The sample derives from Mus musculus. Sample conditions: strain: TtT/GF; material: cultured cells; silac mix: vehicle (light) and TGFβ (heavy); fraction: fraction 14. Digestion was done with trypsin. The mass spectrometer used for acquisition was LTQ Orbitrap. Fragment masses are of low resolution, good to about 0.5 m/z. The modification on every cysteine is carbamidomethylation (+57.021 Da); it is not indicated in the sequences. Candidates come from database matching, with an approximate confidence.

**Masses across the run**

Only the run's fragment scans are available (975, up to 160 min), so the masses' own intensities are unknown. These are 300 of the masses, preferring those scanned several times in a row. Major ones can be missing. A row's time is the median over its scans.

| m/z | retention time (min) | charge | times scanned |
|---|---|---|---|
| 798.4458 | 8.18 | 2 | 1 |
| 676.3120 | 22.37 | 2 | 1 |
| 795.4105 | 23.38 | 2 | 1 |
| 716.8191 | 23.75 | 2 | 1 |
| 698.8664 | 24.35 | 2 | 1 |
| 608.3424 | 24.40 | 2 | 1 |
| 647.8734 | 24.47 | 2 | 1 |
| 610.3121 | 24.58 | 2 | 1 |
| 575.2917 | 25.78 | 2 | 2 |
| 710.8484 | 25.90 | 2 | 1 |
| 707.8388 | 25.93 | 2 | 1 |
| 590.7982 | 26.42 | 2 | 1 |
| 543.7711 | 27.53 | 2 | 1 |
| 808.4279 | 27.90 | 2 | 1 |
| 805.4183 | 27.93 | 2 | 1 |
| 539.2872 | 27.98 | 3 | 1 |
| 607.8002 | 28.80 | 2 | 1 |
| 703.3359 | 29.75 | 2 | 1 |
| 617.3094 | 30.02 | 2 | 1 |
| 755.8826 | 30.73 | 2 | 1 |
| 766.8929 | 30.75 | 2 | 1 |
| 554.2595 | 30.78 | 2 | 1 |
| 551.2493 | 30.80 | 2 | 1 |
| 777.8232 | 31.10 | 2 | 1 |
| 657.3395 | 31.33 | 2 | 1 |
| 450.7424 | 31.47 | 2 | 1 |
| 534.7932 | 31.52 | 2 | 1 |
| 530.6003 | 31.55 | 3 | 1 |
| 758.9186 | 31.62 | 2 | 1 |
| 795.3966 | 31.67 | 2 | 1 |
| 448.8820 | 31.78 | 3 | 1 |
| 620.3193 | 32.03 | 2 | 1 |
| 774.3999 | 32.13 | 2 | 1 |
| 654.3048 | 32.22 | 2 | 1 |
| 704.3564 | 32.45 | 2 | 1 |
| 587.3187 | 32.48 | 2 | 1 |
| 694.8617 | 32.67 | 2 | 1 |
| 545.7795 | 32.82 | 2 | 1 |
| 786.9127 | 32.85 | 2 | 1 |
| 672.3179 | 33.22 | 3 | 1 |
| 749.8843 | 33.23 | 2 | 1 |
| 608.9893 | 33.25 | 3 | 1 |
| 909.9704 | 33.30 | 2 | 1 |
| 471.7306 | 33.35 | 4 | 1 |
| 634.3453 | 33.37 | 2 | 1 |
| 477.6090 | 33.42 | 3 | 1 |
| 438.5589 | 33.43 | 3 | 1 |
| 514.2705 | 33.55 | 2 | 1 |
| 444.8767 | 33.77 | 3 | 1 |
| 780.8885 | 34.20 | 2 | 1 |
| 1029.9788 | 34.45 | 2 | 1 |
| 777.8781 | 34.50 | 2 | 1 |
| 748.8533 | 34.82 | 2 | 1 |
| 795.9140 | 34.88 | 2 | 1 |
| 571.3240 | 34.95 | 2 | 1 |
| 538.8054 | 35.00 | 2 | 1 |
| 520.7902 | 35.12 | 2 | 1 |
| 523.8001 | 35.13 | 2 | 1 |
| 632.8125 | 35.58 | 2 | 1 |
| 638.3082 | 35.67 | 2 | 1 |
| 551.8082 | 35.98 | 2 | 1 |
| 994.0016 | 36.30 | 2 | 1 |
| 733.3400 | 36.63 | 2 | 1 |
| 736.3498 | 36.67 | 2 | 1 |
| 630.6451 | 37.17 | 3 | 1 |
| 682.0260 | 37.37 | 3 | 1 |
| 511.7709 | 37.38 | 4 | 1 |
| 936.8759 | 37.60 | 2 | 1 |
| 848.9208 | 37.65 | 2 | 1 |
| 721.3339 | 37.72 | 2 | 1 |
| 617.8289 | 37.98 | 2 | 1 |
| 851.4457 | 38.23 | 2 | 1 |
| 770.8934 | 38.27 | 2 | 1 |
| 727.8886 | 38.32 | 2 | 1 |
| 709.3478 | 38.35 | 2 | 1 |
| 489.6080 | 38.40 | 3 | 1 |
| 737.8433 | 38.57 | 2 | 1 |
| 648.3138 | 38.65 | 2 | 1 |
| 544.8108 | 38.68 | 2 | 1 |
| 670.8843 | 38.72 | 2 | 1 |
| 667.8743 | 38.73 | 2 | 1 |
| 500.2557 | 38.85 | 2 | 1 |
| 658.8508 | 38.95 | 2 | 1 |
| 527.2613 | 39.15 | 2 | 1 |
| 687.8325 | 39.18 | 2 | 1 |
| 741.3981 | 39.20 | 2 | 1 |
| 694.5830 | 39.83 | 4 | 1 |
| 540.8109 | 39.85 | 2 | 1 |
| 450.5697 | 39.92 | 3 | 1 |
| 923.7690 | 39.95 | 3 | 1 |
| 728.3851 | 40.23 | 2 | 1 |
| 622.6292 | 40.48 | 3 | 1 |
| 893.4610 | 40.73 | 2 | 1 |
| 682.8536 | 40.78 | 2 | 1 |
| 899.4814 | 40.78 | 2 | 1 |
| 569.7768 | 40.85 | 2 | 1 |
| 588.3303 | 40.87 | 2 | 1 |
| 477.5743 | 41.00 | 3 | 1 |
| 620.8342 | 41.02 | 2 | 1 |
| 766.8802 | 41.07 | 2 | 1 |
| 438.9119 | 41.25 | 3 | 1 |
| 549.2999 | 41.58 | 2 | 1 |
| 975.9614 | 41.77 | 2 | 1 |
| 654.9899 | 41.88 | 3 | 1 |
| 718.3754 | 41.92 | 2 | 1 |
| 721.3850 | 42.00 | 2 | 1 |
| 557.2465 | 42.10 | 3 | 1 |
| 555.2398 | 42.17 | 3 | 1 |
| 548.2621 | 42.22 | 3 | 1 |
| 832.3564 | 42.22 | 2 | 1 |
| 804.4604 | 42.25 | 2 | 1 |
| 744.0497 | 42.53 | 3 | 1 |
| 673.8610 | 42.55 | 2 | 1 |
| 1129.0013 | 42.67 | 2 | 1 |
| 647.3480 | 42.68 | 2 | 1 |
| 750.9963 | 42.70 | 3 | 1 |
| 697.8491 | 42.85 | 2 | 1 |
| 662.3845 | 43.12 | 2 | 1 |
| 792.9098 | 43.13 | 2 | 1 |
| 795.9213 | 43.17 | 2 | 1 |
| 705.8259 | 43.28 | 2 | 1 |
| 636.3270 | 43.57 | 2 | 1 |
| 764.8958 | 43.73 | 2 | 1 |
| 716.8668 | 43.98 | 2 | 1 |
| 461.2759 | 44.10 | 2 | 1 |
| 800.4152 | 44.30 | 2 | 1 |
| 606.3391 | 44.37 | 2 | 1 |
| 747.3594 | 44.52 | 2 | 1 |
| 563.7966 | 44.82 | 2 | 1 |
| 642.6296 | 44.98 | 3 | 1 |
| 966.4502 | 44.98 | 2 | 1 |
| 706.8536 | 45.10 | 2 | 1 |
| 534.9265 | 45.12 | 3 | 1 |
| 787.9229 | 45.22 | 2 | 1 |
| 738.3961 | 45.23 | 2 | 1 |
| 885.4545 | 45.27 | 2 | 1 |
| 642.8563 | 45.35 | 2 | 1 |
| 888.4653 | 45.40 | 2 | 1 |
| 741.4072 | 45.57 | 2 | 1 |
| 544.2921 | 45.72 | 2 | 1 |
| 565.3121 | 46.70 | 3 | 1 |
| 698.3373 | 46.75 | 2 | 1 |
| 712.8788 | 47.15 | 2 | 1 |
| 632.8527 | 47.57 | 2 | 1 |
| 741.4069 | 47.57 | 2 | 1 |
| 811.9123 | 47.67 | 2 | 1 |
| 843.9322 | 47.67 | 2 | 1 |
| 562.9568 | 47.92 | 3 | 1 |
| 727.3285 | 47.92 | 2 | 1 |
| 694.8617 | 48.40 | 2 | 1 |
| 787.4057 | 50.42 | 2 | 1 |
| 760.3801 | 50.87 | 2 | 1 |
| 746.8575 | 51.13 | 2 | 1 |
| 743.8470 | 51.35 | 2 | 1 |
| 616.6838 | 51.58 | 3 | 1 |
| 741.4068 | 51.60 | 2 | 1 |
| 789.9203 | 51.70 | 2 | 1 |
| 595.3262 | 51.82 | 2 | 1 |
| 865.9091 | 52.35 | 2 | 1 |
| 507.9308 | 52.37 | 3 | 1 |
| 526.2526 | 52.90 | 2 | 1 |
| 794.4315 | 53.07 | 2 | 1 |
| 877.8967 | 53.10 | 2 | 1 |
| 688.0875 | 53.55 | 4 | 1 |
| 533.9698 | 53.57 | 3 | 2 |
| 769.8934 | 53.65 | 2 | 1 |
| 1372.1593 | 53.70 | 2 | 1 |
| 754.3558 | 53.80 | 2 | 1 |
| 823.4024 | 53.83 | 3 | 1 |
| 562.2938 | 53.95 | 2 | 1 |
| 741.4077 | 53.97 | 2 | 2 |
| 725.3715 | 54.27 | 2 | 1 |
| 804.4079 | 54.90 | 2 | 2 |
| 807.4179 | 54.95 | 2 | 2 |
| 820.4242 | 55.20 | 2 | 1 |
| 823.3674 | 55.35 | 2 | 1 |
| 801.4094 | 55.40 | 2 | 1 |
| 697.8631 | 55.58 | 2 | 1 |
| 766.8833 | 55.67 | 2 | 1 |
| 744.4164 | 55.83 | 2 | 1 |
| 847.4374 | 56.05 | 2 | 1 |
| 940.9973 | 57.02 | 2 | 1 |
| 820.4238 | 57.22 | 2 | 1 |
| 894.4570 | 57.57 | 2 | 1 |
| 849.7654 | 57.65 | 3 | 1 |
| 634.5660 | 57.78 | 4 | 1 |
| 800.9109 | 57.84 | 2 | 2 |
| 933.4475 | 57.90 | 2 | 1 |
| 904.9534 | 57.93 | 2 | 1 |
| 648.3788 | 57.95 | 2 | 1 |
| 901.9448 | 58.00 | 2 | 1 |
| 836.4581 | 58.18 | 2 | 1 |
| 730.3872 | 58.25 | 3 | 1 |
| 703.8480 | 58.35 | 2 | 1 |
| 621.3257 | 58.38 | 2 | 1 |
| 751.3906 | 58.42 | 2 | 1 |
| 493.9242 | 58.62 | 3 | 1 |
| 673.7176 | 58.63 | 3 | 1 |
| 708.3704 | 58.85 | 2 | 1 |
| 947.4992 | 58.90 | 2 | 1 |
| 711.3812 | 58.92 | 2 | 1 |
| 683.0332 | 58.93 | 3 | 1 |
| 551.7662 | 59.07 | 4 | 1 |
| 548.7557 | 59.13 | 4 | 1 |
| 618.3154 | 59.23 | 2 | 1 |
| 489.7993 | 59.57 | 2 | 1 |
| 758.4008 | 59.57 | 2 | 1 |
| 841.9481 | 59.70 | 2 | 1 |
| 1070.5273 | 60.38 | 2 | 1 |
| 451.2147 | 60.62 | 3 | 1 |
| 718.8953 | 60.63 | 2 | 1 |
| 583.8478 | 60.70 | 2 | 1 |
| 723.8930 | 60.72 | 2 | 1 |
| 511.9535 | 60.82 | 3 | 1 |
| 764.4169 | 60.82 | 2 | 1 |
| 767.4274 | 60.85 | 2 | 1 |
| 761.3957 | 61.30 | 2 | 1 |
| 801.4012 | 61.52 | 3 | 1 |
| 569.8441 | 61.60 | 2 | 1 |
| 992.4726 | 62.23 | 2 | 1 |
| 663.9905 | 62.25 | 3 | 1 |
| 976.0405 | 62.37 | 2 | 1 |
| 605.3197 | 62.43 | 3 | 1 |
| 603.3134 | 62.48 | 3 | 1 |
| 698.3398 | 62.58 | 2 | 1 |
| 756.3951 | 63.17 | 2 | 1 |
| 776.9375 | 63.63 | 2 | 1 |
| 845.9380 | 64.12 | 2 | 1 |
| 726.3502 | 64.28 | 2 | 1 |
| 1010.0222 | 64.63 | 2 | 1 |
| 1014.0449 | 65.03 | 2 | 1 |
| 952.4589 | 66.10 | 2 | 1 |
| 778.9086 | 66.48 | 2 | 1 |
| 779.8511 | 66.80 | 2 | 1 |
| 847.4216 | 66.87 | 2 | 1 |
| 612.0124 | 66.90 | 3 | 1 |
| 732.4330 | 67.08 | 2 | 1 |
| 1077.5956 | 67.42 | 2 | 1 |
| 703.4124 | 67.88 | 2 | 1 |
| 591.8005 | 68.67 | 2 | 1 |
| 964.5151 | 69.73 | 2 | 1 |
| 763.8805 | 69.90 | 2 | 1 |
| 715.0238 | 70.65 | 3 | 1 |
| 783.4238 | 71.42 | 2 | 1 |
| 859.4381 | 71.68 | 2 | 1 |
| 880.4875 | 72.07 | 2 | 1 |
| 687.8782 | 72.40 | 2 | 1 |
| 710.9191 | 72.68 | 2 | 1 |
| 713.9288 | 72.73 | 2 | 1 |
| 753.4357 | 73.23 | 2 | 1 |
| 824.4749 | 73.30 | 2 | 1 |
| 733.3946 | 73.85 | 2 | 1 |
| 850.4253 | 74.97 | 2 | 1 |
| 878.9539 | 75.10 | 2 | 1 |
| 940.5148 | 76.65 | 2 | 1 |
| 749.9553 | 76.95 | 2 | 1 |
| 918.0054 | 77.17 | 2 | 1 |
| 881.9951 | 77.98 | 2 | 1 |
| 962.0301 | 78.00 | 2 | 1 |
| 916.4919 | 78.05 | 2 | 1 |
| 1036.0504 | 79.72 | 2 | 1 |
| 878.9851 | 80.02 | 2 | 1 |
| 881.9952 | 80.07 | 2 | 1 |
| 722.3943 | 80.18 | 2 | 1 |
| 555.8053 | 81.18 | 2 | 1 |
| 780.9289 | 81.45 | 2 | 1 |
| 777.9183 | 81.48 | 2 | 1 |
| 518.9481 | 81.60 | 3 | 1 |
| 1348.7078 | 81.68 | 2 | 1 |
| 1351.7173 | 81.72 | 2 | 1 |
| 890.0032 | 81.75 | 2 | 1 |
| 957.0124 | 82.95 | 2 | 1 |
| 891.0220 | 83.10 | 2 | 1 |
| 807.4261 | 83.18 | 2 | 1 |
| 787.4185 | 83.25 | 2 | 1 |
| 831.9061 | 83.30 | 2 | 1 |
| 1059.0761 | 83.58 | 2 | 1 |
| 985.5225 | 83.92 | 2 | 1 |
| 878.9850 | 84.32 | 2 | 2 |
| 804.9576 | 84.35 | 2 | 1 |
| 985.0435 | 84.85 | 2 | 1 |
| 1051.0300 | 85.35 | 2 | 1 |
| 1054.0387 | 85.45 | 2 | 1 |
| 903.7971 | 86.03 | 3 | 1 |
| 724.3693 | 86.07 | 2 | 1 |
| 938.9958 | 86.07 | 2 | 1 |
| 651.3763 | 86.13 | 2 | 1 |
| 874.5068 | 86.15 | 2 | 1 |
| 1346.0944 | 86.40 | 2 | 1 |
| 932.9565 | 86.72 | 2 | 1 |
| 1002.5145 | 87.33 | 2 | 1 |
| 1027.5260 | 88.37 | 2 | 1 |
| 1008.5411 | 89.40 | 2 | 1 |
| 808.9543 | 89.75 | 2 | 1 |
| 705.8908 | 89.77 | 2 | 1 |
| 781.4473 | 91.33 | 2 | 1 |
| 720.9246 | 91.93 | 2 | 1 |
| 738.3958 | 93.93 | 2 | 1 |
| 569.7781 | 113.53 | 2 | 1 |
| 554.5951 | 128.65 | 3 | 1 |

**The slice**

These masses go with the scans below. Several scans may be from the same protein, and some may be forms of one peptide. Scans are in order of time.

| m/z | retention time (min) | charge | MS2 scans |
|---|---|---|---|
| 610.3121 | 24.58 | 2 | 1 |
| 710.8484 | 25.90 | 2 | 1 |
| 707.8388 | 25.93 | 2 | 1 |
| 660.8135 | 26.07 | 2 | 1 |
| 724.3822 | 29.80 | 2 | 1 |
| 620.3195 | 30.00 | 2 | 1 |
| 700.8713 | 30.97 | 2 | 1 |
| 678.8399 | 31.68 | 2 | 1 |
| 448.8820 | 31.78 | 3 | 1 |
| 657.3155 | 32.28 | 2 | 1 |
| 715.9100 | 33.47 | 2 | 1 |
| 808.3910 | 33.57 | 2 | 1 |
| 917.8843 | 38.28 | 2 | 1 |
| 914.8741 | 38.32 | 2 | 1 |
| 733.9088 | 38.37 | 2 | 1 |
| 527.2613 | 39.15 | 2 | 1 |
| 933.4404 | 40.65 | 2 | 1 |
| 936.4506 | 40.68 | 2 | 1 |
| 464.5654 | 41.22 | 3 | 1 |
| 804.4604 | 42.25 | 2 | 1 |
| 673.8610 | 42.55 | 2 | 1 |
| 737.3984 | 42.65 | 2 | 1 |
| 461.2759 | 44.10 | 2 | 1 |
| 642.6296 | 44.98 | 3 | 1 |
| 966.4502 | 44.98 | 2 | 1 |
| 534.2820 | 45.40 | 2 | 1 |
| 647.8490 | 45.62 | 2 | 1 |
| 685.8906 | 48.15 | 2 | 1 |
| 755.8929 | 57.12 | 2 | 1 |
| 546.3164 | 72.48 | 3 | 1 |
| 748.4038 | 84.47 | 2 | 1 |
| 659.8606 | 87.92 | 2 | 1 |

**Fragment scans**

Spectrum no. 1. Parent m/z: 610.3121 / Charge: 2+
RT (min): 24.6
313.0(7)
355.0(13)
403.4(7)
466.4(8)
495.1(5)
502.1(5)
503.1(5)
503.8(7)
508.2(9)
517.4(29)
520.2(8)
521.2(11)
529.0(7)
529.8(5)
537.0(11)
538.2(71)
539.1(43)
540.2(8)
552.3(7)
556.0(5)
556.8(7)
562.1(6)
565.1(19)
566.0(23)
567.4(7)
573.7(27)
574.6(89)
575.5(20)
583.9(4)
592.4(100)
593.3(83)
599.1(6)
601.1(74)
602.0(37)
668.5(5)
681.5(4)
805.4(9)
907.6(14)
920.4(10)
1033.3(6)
Marked peaks:
y2 313.0
y7++ 403.4
y4-NH3 466.4
y9++ 517.4
b5 552.3
p-H2O++ 601.1
y6 668.5
y7 805.4
b9 907.6
y8 920.4
Peptide: SVIDHQGAVCK[+6.0201] - 99%

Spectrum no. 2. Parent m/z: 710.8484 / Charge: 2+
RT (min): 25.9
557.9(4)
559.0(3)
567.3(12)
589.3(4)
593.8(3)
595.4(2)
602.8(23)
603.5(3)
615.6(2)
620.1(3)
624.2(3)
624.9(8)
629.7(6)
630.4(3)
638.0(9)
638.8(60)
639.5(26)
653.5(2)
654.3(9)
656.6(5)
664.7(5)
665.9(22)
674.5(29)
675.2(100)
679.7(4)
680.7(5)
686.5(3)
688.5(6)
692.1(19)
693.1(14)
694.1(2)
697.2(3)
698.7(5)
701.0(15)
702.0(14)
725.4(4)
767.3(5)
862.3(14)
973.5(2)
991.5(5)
Marked peaks:
y7 654.3
y8 725.4
b7 767.3
y9 862.3
y10-H2O 973.5
y10 991.5
Peptide: TAAWEHAGGNTTAK[+6.0201] - 90%

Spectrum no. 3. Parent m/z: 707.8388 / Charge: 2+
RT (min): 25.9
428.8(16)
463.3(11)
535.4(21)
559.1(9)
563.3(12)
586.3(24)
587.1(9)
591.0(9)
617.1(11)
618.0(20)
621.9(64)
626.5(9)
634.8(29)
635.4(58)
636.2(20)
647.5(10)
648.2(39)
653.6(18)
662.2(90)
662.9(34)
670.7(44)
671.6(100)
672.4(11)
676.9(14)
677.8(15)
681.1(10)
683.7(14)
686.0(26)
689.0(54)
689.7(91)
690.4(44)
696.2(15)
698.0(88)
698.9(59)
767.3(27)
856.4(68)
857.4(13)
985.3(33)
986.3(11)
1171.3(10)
Compared with scan 2, the neutral mass is about 6.02 Da lighter. The peaks in common include that scan's b7. Moved by the same mass: that scan's y7 to 648.2, y9 to 856.4, y10 to 985.3.
Marked peaks:
y9++ 428.8
b5 559.1
y11++ 586.3
y12++ 621.9
b13++ 634.8
y7 648.2
b6 696.2
b7 767.3
y9 856.4
y9 iso1 857.4
y10 985.3
y10 iso1 986.3
Peptide: TAAWEHAGGNTTAK - 99%

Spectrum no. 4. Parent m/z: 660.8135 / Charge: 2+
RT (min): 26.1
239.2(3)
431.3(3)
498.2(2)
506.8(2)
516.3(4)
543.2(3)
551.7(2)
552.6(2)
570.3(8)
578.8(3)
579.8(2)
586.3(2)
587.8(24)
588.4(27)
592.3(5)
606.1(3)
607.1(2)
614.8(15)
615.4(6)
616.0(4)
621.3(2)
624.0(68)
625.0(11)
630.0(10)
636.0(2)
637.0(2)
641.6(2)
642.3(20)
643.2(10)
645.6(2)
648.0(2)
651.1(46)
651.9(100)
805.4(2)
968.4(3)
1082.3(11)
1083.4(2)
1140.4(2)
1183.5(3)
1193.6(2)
Marked peaks:
b2 239.2
y3 431.3
b4-H2O 498.2
b4 516.3
y4-NH3 543.2
y9++ 592.3
b5 630.0
p-H2O++ 651.9
y6 805.4
y7 968.4
y8 1082.3
y8 iso1 1083.4
b9 1140.4
y9 1183.5
Peptide: HTNYNMEHIR[+6.0201] - 99%

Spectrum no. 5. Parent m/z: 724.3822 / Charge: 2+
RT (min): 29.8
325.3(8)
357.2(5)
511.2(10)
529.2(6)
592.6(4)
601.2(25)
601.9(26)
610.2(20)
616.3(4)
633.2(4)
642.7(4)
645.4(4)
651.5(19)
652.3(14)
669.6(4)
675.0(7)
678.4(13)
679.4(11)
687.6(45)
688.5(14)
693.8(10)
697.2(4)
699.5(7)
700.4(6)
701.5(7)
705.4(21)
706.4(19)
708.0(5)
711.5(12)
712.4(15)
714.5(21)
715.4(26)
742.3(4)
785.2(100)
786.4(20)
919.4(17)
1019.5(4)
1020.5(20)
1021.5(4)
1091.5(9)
Marked peaks:
y3 325.3
b3 357.2
b5-H2O 511.2
b5 529.2
y5 601.2
y11++ 610.2
b6-H2O 645.4
y12++ 675.0
p-H2O++ 715.4
b7-H2O 742.3
y7 785.2
y7 iso1 786.4
y8 919.4
y9 1020.5
y9 iso1 1021.5
y10 1091.5
Peptide: VEQATK[+6.0201]PSFESGR[+6.0201] - 99%

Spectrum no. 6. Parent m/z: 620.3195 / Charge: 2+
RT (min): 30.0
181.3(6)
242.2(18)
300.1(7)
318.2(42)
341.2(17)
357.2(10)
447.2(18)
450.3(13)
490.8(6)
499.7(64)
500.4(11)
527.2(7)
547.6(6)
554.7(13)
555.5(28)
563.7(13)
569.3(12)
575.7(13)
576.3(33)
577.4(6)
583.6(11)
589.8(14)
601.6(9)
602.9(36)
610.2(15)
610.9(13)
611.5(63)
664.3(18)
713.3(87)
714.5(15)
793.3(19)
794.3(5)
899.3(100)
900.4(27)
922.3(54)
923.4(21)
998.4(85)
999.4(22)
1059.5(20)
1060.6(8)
Marked peaks:
y1 181.3
b2 242.2
y2-H2O 300.1
y2 318.2
b3 341.2
y5++ 357.2
y3 447.2
y6++ 450.3
y7-H2O++ 490.8
y7++ 499.7
b4 527.2
y8++ 563.7
y4 576.3
y4 iso1 577.4
p-H2O++ 611.5
b5 664.3
y5 713.3
y5 iso1 714.5
b6 793.3
b6 iso1 794.3
y6 899.3
y6 iso1 900.4
b7 922.3
b7 iso1 923.4
y7 998.4
y7 iso1 999.4
b8 1059.5
b8 iso1 1060.6
Peptide: IQVWHEEHR[+6.0201] - 99%

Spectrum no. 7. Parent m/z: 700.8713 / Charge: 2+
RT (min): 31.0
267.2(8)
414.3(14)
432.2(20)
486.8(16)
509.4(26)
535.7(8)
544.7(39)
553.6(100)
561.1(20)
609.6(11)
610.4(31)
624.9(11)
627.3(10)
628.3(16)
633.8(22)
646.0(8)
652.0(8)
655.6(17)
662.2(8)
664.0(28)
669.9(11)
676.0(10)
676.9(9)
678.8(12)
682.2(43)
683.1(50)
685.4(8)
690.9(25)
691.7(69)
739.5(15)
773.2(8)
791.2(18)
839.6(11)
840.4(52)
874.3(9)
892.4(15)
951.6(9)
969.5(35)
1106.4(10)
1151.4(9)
Marked peaks:
a2 267.2
b3-H2O 414.3
b3 432.2
y4 509.4
y9++ 553.6
b4 561.1
y5 610.4
b10++ 624.9
y10++ 627.3
b5 662.2
p-H2O++ 691.7
y6 739.5
b6 791.2
y7 840.4
b7-H2O 874.3
b7 892.4
y8-H2O 951.6
y8 969.5
b9 1151.4
Peptide: FFHETETPR[+6.0201]PK[+6.0201] - 99%

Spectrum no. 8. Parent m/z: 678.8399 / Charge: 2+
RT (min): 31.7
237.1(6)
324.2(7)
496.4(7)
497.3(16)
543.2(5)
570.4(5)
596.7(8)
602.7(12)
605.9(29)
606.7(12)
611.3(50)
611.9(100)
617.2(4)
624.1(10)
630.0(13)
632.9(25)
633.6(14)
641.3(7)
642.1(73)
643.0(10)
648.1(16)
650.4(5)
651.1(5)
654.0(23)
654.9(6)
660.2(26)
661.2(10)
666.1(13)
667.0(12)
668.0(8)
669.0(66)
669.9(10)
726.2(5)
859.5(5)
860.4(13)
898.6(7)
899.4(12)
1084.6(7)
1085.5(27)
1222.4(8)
Marked peaks:
y5 497.3
y9++ 543.2
b10++ or y10-H2O++ 602.7
y10++ 611.9
b6 860.4
y8 899.4
y9 1085.5
y10 1222.4
Peptide: K[+6.0201]HWWTDSGAEK[+6.0201] - 99%

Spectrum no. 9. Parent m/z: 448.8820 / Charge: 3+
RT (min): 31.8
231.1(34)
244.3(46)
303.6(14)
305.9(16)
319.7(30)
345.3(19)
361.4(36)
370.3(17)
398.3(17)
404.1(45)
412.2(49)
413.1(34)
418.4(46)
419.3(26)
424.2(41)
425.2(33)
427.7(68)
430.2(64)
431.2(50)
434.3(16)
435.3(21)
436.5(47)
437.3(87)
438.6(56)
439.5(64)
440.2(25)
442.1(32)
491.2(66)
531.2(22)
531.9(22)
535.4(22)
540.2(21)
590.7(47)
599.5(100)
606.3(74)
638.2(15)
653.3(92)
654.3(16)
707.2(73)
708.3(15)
Marked peaks:
y6++ 303.6
b4++ 319.7
y7-H2O++ 345.3
b5++ 370.3
y4 404.1
a3 424.2
b6++ 427.7
y5 491.2
b9++ 535.4
y9++ 540.2
y6 606.3
b4 638.2
y7 707.2
y7 iso1 708.3
Peptide: KHWWTDSGAEK - 99%

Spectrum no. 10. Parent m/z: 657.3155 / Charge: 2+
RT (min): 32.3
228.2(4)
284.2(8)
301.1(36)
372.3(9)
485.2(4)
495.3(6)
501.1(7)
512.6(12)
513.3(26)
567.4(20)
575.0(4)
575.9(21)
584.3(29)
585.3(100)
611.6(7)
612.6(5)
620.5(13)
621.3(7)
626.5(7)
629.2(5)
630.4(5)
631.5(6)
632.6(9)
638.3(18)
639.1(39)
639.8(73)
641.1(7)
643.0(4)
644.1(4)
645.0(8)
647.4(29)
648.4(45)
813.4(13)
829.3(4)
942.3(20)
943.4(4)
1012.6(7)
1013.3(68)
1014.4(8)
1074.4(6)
Marked peaks:
b2 301.1
b3 372.3
y4 485.2
b4 501.1
y10++ 575.9
p-H2O++ 648.4
y7 813.4
b7 829.3
y8 942.3
y9 1013.3
y9 iso1 1014.4
b9 1074.4
Peptide: YHAESLQNMSK[+6.0201] - 99%

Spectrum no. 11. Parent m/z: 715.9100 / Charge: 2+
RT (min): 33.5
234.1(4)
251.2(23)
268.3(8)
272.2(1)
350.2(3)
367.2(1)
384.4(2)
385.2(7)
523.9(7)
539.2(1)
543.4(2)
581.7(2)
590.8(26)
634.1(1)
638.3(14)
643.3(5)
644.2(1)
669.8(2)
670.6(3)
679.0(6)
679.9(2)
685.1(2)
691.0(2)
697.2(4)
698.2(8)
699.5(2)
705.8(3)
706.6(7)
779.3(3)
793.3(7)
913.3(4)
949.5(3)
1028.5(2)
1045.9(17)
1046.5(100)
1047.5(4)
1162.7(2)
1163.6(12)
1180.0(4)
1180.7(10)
Marked peaks:
b2-NH3 234.1
b2 251.2
y2 268.3
b3-H2O 367.2
b3 385.2
y10++ 523.9
y5 539.2
y11++ 590.8
y6 638.3
b7 793.3
y10-H2O 1028.5
y10 1046.5
y10 iso1 1047.5
y11-H2O 1162.7
b11 1163.6
y11 1180.7
Peptide: LHK[+6.0201]PPVDVGVDSR[+6.0201] - 99%

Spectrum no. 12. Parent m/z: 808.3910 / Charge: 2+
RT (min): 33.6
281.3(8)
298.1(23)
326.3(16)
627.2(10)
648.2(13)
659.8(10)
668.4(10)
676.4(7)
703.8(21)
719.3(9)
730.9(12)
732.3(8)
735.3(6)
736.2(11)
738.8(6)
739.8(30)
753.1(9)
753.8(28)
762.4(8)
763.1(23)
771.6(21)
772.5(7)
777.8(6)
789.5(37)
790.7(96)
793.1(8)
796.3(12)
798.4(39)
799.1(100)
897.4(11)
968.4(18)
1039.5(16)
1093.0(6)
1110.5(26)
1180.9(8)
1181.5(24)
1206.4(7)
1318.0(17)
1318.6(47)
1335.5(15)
Marked peaks:
y3 281.3
b2 298.1
b6 648.2
y13++ 659.8
b12++ 668.4
b13++ 703.8
b7 719.3
y14-H2O++ 730.9
b14++ 732.3
y14++ 739.8
y7 796.3
p-H2O++ 799.1
y8 897.4
y9 968.4
y10 1039.5
y11 1110.5
y12 1181.5
b11 1206.4
y13 1318.6
b12 1335.5
Peptide: HCHAAAATCILEAGK[+6.0201] - 99%

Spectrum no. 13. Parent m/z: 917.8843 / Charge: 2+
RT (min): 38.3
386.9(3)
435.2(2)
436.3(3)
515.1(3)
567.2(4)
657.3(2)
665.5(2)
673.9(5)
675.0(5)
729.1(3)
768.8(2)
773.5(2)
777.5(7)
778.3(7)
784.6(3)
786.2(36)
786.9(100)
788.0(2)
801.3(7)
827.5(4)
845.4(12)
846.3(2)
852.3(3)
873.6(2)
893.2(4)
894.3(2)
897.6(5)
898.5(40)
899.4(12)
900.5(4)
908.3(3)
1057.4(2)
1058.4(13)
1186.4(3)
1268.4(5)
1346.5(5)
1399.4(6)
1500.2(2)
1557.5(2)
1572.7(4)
Marked peaks:
y4 436.3
y5 567.2
y11++ 673.9
y13++ 786.9
y7 801.3
y14++ 852.3
y8 898.5
y8 iso1 899.4
y9 1058.4
y10 1186.4
b10 1268.4
y11 1346.5
b11 1399.4
b13 1557.5
y13 1572.7
Peptide: MMPECQCPPHMTGPR[+6.0201] - 99%

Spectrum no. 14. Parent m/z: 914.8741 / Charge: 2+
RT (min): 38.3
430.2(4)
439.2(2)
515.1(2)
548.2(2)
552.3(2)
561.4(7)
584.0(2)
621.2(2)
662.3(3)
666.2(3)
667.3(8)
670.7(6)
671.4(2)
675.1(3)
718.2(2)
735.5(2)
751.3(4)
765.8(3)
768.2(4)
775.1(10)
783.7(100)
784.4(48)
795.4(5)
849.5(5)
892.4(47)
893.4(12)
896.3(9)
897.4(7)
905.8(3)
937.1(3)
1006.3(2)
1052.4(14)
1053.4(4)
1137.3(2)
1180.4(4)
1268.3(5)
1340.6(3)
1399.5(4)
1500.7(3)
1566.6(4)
Against scan 13, the neutral mass is about 6.02 Da lighter. The peaks in common include that scan's b10 and b11. Shifted by that mass: that scan's y4 to 430.2, y5 to 561.4, y7 to 795.4, y8 to 892.4, y9 to 1052.4.
Marked peaks:
y4 430.2
y5 561.4
a5 621.2
y11++ 670.7
y12++ 735.5
y13-H2O++ 775.1
y13++ 783.7
y7 795.4
y14++ 849.5
y8 892.4
y8 iso1 893.4
p-H2O++ 905.8
b7 937.1
a8 1006.3
y9 1052.4
y9 iso1 1053.4
y10 1180.4
b10 1268.3
y11 1340.6
b11 1399.5
b12 1500.7
y13 1566.6
Peptide: MMPECQCPPHMTGPR - 99%

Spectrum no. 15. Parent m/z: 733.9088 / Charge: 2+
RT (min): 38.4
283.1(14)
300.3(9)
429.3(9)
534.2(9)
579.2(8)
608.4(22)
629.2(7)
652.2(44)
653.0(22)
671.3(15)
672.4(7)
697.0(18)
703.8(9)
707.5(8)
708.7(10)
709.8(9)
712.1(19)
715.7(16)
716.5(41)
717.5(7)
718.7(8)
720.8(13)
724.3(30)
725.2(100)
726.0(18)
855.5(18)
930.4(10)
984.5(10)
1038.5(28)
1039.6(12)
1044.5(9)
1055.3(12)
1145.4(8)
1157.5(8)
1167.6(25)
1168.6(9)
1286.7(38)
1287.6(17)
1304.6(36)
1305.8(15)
Marked peaks:
b2-NH3 283.1
b2 300.3
b3 429.3
b10++ 579.2
b5 629.2
p-H2O++ 725.2
b8 930.4
y9 1038.5
y9 iso1 1039.6
b9 1044.5
b10 1157.5
y10 1167.6
y10 iso1 1168.6
b11 1286.7
y11 1304.6
Peptide: R[+6.0201]HESLTSLNLER[+6.0201] - 99%

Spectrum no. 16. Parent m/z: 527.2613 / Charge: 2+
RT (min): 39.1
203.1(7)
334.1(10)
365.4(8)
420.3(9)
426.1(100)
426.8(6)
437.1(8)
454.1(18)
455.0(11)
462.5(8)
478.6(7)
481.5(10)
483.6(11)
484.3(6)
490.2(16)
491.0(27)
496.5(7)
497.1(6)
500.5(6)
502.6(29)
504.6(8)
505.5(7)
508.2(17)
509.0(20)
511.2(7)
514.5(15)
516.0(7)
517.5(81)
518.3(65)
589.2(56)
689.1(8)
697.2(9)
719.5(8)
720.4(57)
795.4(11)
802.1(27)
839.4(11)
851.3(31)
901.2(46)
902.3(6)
Marked peaks:
b2 203.1
b3 334.1
y3 365.4
y7++ 426.1
a4 437.1
y8++ 483.6
y5 589.2
b6 689.1
y6 720.4
b7 802.1
y7 851.3
b8 901.2
b8 iso1 902.3
Peptide: SDMMSHLVK[+6.0201] - 99%

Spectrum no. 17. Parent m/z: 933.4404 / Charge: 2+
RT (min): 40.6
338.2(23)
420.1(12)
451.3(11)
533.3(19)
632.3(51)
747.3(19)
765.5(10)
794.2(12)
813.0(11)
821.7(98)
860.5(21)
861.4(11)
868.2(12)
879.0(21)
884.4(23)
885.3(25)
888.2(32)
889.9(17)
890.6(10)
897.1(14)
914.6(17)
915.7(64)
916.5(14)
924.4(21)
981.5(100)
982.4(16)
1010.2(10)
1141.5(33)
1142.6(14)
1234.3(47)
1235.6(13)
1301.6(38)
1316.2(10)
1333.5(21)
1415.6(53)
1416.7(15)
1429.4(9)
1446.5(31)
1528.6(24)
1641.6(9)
Marked peaks:
b3 338.2
y4 420.1
b4 451.3
y5 533.3
y6 632.3
y7 747.3
y14++ 821.7
b7-NH3 868.2
y8 884.4
b7 885.3
y15++ 889.9
p-H2O++ 924.4
y9 981.5
y10 1141.5
y10 iso1 1142.6
b10 1234.3
y11 1301.6
b11 1333.5
y12 1415.6
y12 iso1 1416.7
b12 1446.5
y13 1528.6
y14 1641.6
Peptide: SHLLNCCPHDVLSGTR - 99%

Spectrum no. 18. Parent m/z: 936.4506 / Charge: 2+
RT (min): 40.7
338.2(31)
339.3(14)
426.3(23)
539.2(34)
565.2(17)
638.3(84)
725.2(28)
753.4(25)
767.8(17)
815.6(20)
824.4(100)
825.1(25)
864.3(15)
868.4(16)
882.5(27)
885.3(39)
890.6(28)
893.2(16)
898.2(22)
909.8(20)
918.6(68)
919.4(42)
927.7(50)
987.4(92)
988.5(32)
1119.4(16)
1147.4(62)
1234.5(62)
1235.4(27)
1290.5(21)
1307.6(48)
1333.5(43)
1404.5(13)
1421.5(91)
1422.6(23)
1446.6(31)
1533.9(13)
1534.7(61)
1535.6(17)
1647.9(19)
Compared with scan 17, this peptide measures about 6.02 Da heavier. Shared peaks include scan 17's b3, b7, b10, b11 and b12. Moved by the same mass: scan 17's y4 to 426.3, y5 to 539.2, y6 to 638.3, y7 to 753.4, y9 to 987.4.
Marked peaks:
b3 338.2
y4 426.3
y5 539.2
b5 565.2
y6 638.3
b6 725.2
y7 753.4
y13++ or b13++ 767.8
y14++ 824.4
b7-NH3 868.4
b7 885.3
y15++ 893.2
p-H2O++ 927.7
y9 987.4
y9 iso1 988.5
b9 1119.4
y10 1147.4
b10 1234.5
b10 iso1 1235.4
y11-NH3 1290.5
y11 1307.6
b11 1333.5
y12-NH3 1404.5
y12 1421.5
y12 iso1 1422.6
b12 1446.6
y13 1534.7
y13 iso1 1535.6
y14 1647.9
Peptide: SHLLNCCPHDVLSGTR[+6.0201] - 99%

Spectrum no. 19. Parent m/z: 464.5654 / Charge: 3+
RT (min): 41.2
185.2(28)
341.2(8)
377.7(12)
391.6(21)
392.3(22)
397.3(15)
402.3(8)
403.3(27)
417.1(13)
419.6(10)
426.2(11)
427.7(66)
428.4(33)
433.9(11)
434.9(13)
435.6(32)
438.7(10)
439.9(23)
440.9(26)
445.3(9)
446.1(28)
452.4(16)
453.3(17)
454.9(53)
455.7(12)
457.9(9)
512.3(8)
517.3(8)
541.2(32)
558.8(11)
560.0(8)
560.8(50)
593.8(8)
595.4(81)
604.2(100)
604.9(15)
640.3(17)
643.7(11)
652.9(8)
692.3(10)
Marked peaks:
b2 or b4++ 185.2
y2 341.2
b8++ 426.2
y11+++ 435.6
y7++ 438.7
y8++ 512.3
y4 541.2
y9++ 560.8
y10++ 604.2
y5 640.3
y11++ 652.9
Peptide: SPSPFHVVAECR[+6.0201] - 99%

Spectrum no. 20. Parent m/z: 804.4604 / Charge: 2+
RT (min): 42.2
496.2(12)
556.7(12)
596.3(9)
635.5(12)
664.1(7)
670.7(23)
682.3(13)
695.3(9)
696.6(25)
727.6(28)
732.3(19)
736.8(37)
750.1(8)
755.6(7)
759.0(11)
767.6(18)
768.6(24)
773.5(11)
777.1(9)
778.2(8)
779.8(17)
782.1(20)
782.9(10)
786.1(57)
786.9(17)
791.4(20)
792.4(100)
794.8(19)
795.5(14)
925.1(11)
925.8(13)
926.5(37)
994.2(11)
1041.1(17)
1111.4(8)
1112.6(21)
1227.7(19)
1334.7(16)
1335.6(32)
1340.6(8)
Marked peaks:
b5 496.2
y5 596.3
b7-H2O 664.1
b7 682.3
y6 695.3
y7 792.4
p-H2O++ 795.5
y8 926.5
y10 1112.6
y11 1227.7
y12 1340.6
Peptide: APVIDADK[+6.0201]PVSSQLR[+6.0201] - 99%

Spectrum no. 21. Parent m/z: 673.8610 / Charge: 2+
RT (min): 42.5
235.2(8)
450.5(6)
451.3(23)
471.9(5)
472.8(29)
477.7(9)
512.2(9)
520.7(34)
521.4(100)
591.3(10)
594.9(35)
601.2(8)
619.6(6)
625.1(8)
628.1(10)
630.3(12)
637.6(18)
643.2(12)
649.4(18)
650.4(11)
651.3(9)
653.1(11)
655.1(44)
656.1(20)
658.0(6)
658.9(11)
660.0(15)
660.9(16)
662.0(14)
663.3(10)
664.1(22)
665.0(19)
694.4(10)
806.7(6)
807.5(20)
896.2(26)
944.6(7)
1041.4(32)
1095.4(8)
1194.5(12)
Marked peaks:
y2-NH3 235.2
y4 451.3
y8++ 472.8
a5 or y9-H2O++ 512.2
y9++ 521.4
y10++ 594.9
a6 625.1
y11++ 630.3
b6 653.1
y6 694.4
y7 807.5
b8 896.2
y8 944.6
y9 1041.4
b10 1095.4
b11 1194.5
Peptide: SAFPHLQDAQVK[+6.0201] - 99%

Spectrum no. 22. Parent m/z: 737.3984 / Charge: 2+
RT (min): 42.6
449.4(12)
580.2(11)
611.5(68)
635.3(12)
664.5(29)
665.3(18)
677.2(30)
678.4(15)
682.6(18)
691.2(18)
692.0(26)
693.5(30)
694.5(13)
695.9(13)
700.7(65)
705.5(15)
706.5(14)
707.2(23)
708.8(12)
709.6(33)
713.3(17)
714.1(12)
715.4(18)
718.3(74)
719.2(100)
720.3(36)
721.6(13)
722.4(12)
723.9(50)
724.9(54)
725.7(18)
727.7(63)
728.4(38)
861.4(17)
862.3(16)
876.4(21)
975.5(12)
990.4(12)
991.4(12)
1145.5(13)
Marked peaks: nothing assigned
Peptide: unassigned

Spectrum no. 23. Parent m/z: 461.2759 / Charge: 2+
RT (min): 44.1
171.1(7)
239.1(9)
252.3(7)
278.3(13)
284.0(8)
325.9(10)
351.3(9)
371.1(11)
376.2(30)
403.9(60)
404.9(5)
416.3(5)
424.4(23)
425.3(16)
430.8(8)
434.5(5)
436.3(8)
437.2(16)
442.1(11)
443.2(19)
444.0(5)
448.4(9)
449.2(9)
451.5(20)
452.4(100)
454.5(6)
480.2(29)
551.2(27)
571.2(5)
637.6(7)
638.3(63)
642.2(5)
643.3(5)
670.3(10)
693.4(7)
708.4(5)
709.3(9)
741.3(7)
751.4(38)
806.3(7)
Marked peaks:
b2 171.1
b3 284.0
y3 351.3
b4 371.1
y7++ 376.2
b5 442.1
p-H2O++ 452.4
y4 480.2
y5 551.2
b6 571.2
y6 638.3
a7 642.2
b7 670.3
b8 741.3
y7 751.4
Peptide: GLLSAEVAR[+6.0201] - 99%

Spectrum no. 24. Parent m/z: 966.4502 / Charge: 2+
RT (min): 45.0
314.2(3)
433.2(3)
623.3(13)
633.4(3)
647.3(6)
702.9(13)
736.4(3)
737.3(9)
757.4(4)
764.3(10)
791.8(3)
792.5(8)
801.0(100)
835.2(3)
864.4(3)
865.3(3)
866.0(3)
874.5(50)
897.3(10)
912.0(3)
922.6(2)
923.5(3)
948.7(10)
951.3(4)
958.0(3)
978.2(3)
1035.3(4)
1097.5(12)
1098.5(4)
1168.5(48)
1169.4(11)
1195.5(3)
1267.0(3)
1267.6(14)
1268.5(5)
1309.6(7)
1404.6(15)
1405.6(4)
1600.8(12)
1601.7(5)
Marked peaks:
b3-H2O 314.2
y5 623.3
b6-H2O 647.3
y12++ 702.9
a7 736.4
y6 737.3
b7 764.3
y14-H2O++ 791.8
y14++ 801.0
y15++ 874.5
y7 897.3
y8-NH3 951.3
b10 1035.3
y9 1097.5
y9 iso1 1098.5
y10 1168.5
y10 iso1 1169.4
b11 1195.5
y11 1267.6
y11 iso1 1268.5
b12 1309.6
y12 1404.6
y12 iso1 1405.6
y14 1600.8
y14 iso1 1601.7
Peptide: SPFPVHVAEACNPNACR[+6.0201] - 99%

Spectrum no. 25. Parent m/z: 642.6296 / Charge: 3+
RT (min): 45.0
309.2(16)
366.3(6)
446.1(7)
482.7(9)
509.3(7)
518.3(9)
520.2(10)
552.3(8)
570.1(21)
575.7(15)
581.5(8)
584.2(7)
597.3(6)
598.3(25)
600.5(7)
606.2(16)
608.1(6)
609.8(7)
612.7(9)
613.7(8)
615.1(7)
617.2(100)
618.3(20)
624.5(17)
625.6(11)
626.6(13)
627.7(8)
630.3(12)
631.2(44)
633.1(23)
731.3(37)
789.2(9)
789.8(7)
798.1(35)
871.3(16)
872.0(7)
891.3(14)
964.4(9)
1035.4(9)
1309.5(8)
Compared with scan 24, the neutral mass is about 6.02 Da lighter. The peaks in common include that scan's b10 and b12. Moved by the same mass, divided by the ion's charge: scan 24's y5 to 617.2, y6 to 731.3, y7 to 891.3, y14++ to 798.1, y15++ to 871.3.
Marked peaks:
y5++ 309.2
y6++ 366.3
y7++ 446.1
b9++ 482.7
b10-H2O++ 509.3
b10++ 518.3
y4 520.2
y15+++ or y10++ 581.5
b11++ 598.3
y5 617.2
y5 iso1 618.3
y11++ 631.2
y6 731.3
y14++ 798.1
y15++ 871.3
y7 891.3
b9 964.4
b10 1035.4
b12 1309.5
Peptide: SPFPVHVAEACNPNACR - 99%

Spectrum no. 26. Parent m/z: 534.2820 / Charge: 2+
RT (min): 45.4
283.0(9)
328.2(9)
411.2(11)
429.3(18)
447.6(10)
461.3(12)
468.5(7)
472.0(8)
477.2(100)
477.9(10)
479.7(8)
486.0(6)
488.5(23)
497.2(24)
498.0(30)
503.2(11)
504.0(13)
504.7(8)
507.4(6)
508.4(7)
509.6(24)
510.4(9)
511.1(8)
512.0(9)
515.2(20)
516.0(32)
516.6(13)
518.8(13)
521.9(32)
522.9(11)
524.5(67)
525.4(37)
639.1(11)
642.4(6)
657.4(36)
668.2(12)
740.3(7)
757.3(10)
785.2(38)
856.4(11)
Marked peaks:
b4 283.0
y2 328.2
b5 411.2
y3 429.3
y8++ 477.2
b6-H2O 508.4
b7 639.1
y5 657.4
b8 740.3
y6 785.2
y7 856.4
Peptide: GGPAQDLTFR[+6.0201] - 99%

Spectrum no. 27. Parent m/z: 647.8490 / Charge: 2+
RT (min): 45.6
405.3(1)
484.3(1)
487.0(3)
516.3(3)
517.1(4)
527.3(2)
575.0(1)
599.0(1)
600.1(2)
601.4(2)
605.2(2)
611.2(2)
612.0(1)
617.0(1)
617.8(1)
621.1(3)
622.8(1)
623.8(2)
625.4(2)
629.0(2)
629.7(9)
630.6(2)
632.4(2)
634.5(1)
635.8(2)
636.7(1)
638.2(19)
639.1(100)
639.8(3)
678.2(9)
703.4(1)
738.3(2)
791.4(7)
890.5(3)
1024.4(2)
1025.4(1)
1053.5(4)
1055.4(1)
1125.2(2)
Marked peaks:
b4-NH3 487.0
y9++ 527.3
y5 621.1
p-H2O++ 639.1
y6 678.2
y7 791.4
y8 890.5
y9 1053.5
Peptide: QLYVLGHEAMK[+6.0201] - 99%

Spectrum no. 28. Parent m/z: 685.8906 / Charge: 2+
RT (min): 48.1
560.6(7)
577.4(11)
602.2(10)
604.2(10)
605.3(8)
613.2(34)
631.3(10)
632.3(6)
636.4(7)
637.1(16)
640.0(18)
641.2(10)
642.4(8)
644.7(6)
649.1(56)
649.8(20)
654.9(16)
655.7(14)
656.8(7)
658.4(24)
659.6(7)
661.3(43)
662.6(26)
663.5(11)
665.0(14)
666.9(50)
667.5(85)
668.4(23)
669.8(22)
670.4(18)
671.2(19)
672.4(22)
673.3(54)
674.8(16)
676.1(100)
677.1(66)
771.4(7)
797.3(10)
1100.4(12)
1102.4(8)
Marked peaks:
b6-NH3 636.4
Peptide: QSNPLLIHVDTK[+6.0201] - 30%

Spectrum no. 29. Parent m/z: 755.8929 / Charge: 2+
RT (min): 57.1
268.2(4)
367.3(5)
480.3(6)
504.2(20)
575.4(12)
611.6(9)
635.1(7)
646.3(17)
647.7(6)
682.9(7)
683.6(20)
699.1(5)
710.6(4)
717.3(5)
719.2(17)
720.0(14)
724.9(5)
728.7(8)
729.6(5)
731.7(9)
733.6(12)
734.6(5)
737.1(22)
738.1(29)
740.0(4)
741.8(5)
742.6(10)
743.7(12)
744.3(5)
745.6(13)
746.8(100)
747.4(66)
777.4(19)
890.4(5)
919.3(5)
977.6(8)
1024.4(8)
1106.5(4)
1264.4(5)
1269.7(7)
Marked peaks:
y2 268.2
y3 367.3
y9-H2O++ 480.3
y4 504.2
y5 575.4
y6 646.3
y12-H2O++ 682.9
b6-NH3 717.3
p-H2O++ 746.8
y7 777.4
y8 890.4
b8-NH3 919.3
y9 977.6
y10 1106.5
y11 1269.7
Peptide: QLYESLMAAHVSR[+6.0201] - 99%

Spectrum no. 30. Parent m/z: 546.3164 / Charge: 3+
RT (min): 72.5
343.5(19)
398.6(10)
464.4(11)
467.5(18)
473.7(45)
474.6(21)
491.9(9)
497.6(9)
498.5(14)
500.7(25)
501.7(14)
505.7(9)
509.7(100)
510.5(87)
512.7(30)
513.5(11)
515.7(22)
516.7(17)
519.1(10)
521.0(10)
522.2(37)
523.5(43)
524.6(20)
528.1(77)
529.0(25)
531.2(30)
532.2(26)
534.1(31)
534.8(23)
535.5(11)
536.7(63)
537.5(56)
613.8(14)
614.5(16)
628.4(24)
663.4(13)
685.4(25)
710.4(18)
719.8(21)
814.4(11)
Marked peaks:
y9++ 464.4
y15+++ 512.7
y10++ 521.0
y5 531.2
y12++ 613.8
y6 628.4
y13++ 663.4
y7 685.4
b7 710.4
y14++ 719.8
y8 814.4
Peptide: TPLVSVLLEGPPHSGK[+6.0201] - 99%

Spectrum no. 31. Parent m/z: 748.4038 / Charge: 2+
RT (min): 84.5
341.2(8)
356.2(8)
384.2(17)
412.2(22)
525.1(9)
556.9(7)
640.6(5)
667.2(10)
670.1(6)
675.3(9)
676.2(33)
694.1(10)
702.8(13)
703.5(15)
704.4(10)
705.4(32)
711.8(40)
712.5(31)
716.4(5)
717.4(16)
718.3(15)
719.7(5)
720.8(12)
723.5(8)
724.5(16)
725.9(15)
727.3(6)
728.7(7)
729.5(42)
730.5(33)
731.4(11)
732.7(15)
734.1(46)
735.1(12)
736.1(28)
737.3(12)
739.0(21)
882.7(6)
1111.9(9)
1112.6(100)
Marked peaks: nothing assigned
Peptide: not identified

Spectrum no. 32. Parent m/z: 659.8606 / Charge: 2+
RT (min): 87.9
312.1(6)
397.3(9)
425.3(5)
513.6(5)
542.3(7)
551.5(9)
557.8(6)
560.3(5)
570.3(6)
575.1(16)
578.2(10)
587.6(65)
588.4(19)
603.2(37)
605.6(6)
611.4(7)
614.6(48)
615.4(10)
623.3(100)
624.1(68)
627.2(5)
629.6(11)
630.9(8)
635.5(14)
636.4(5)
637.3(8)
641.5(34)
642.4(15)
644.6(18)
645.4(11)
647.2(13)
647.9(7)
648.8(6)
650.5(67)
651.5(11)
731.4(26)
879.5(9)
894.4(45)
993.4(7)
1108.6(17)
Marked peaks:
a4 397.3
b4 425.3
a5 560.3
b5-H2O 570.3
y4 575.1
y10++ 603.2
b6-H2O 627.2
p-H2O++ 650.5
y6 731.4
y7 894.4
y8 993.4
y9 1108.6
Peptide: LPDVYGVFQFK[+6.0201] - 99%

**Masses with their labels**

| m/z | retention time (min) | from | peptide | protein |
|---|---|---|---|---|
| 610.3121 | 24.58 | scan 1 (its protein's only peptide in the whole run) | SVIDHQGAVCK[+6.0201] | Pold1 (rests on one peptide) |
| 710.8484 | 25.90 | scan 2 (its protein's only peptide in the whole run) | TAAWEHAGGNTTAK[+6.0201] | Micall2 (rests on one peptide) |
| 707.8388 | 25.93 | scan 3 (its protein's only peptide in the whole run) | TAAWEHAGGNTTAK | Micall2 (rests on one peptide) |
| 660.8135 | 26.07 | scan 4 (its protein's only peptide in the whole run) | HTNYNMEHIR[+6.0201] | Actn1 (rests on one peptide) |
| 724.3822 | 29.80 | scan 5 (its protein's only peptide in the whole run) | VEQATK[+6.0201]PSFESGR[+6.0201] | Rbmx (or a close relative) (rests on one peptide) |
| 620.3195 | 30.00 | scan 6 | IQVWHEEHR[+6.0201] | Msn |
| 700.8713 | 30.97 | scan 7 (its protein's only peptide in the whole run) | FFHETETPR[+6.0201]PK[+6.0201] | Ndufa6 (rests on one peptide) |
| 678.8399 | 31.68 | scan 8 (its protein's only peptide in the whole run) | K[+6.0201]HWWTDSGAEK[+6.0201] | Col3a1 (rests on one peptide) |
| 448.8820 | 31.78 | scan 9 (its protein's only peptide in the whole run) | KHWWTDSGAEK | Col3a1 (rests on one peptide) |
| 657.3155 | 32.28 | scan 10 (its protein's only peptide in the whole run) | YHAESLQNMSK[+6.0201] | Hexim1 (rests on one peptide) |
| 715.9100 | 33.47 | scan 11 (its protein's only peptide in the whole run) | LHK[+6.0201]PPVDVGVDSR[+6.0201] | Slc16a3 (rests on one peptide) |
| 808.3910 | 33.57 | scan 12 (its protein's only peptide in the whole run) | HCHAAAATCILEAGK[+6.0201] | Commd3 (rests on one peptide) |
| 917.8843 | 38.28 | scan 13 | MMPECQCPPHMTGPR[+6.0201] | Lrp1 |
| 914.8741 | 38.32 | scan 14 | MMPECQCPPHMTGPR | Lrp1 |
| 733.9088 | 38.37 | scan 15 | R[+6.0201]HESLTSLNLER[+6.0201] | Fam162a |
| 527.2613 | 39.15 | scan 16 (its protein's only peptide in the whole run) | SDMMSHLVK[+6.0201] | Mcm5 (rests on one peptide) |
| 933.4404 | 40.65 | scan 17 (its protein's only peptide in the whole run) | SHLLNCCPHDVLSGTR | Luc7l2 (rests on one peptide) |
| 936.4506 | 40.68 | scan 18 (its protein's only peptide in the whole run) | SHLLNCCPHDVLSGTR[+6.0201] | Luc7l2 (rests on one peptide) |
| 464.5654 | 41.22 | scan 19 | SPSPFHVVAECR[+6.0201] | Dnpep |
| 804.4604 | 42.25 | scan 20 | APVIDADK[+6.0201]PVSSQLR[+6.0201] | Dync1h1 |
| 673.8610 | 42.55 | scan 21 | SAFPHLQDAQVK[+6.0201] | Xpo1 |
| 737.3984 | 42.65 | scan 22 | no label | - |
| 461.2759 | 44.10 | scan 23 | GLLSAEVAR[+6.0201] | Plec |
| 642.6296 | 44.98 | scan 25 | SPFPVHVAEACNPNACR | Flnc |
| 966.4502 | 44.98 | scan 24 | SPFPVHVAEACNPNACR[+6.0201] | Flnc |
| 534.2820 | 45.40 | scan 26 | GGPAQDLTFR[+6.0201] | Cspg4 |
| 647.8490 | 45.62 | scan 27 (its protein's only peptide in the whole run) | QLYVLGHEAMK[+6.0201] | Uba1 (or a close relative) (rests on one peptide) |
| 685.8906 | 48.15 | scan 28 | QSNPLLIHVDTK[+6.0201] (only a guess) | Prep, if the peptide is right |
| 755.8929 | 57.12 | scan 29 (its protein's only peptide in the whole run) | QLYESLMAAHVSR[+6.0201] | Mix23 (rests on one peptide) |
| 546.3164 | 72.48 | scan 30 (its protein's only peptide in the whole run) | TPLVSVLLEGPPHSGK[+6.0201] | Nsf (rests on one peptide) |
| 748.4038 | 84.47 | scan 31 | no label | - |
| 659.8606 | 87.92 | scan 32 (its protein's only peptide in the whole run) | LPDVYGVFQFK[+6.0201] | Ddost (rests on one peptide) |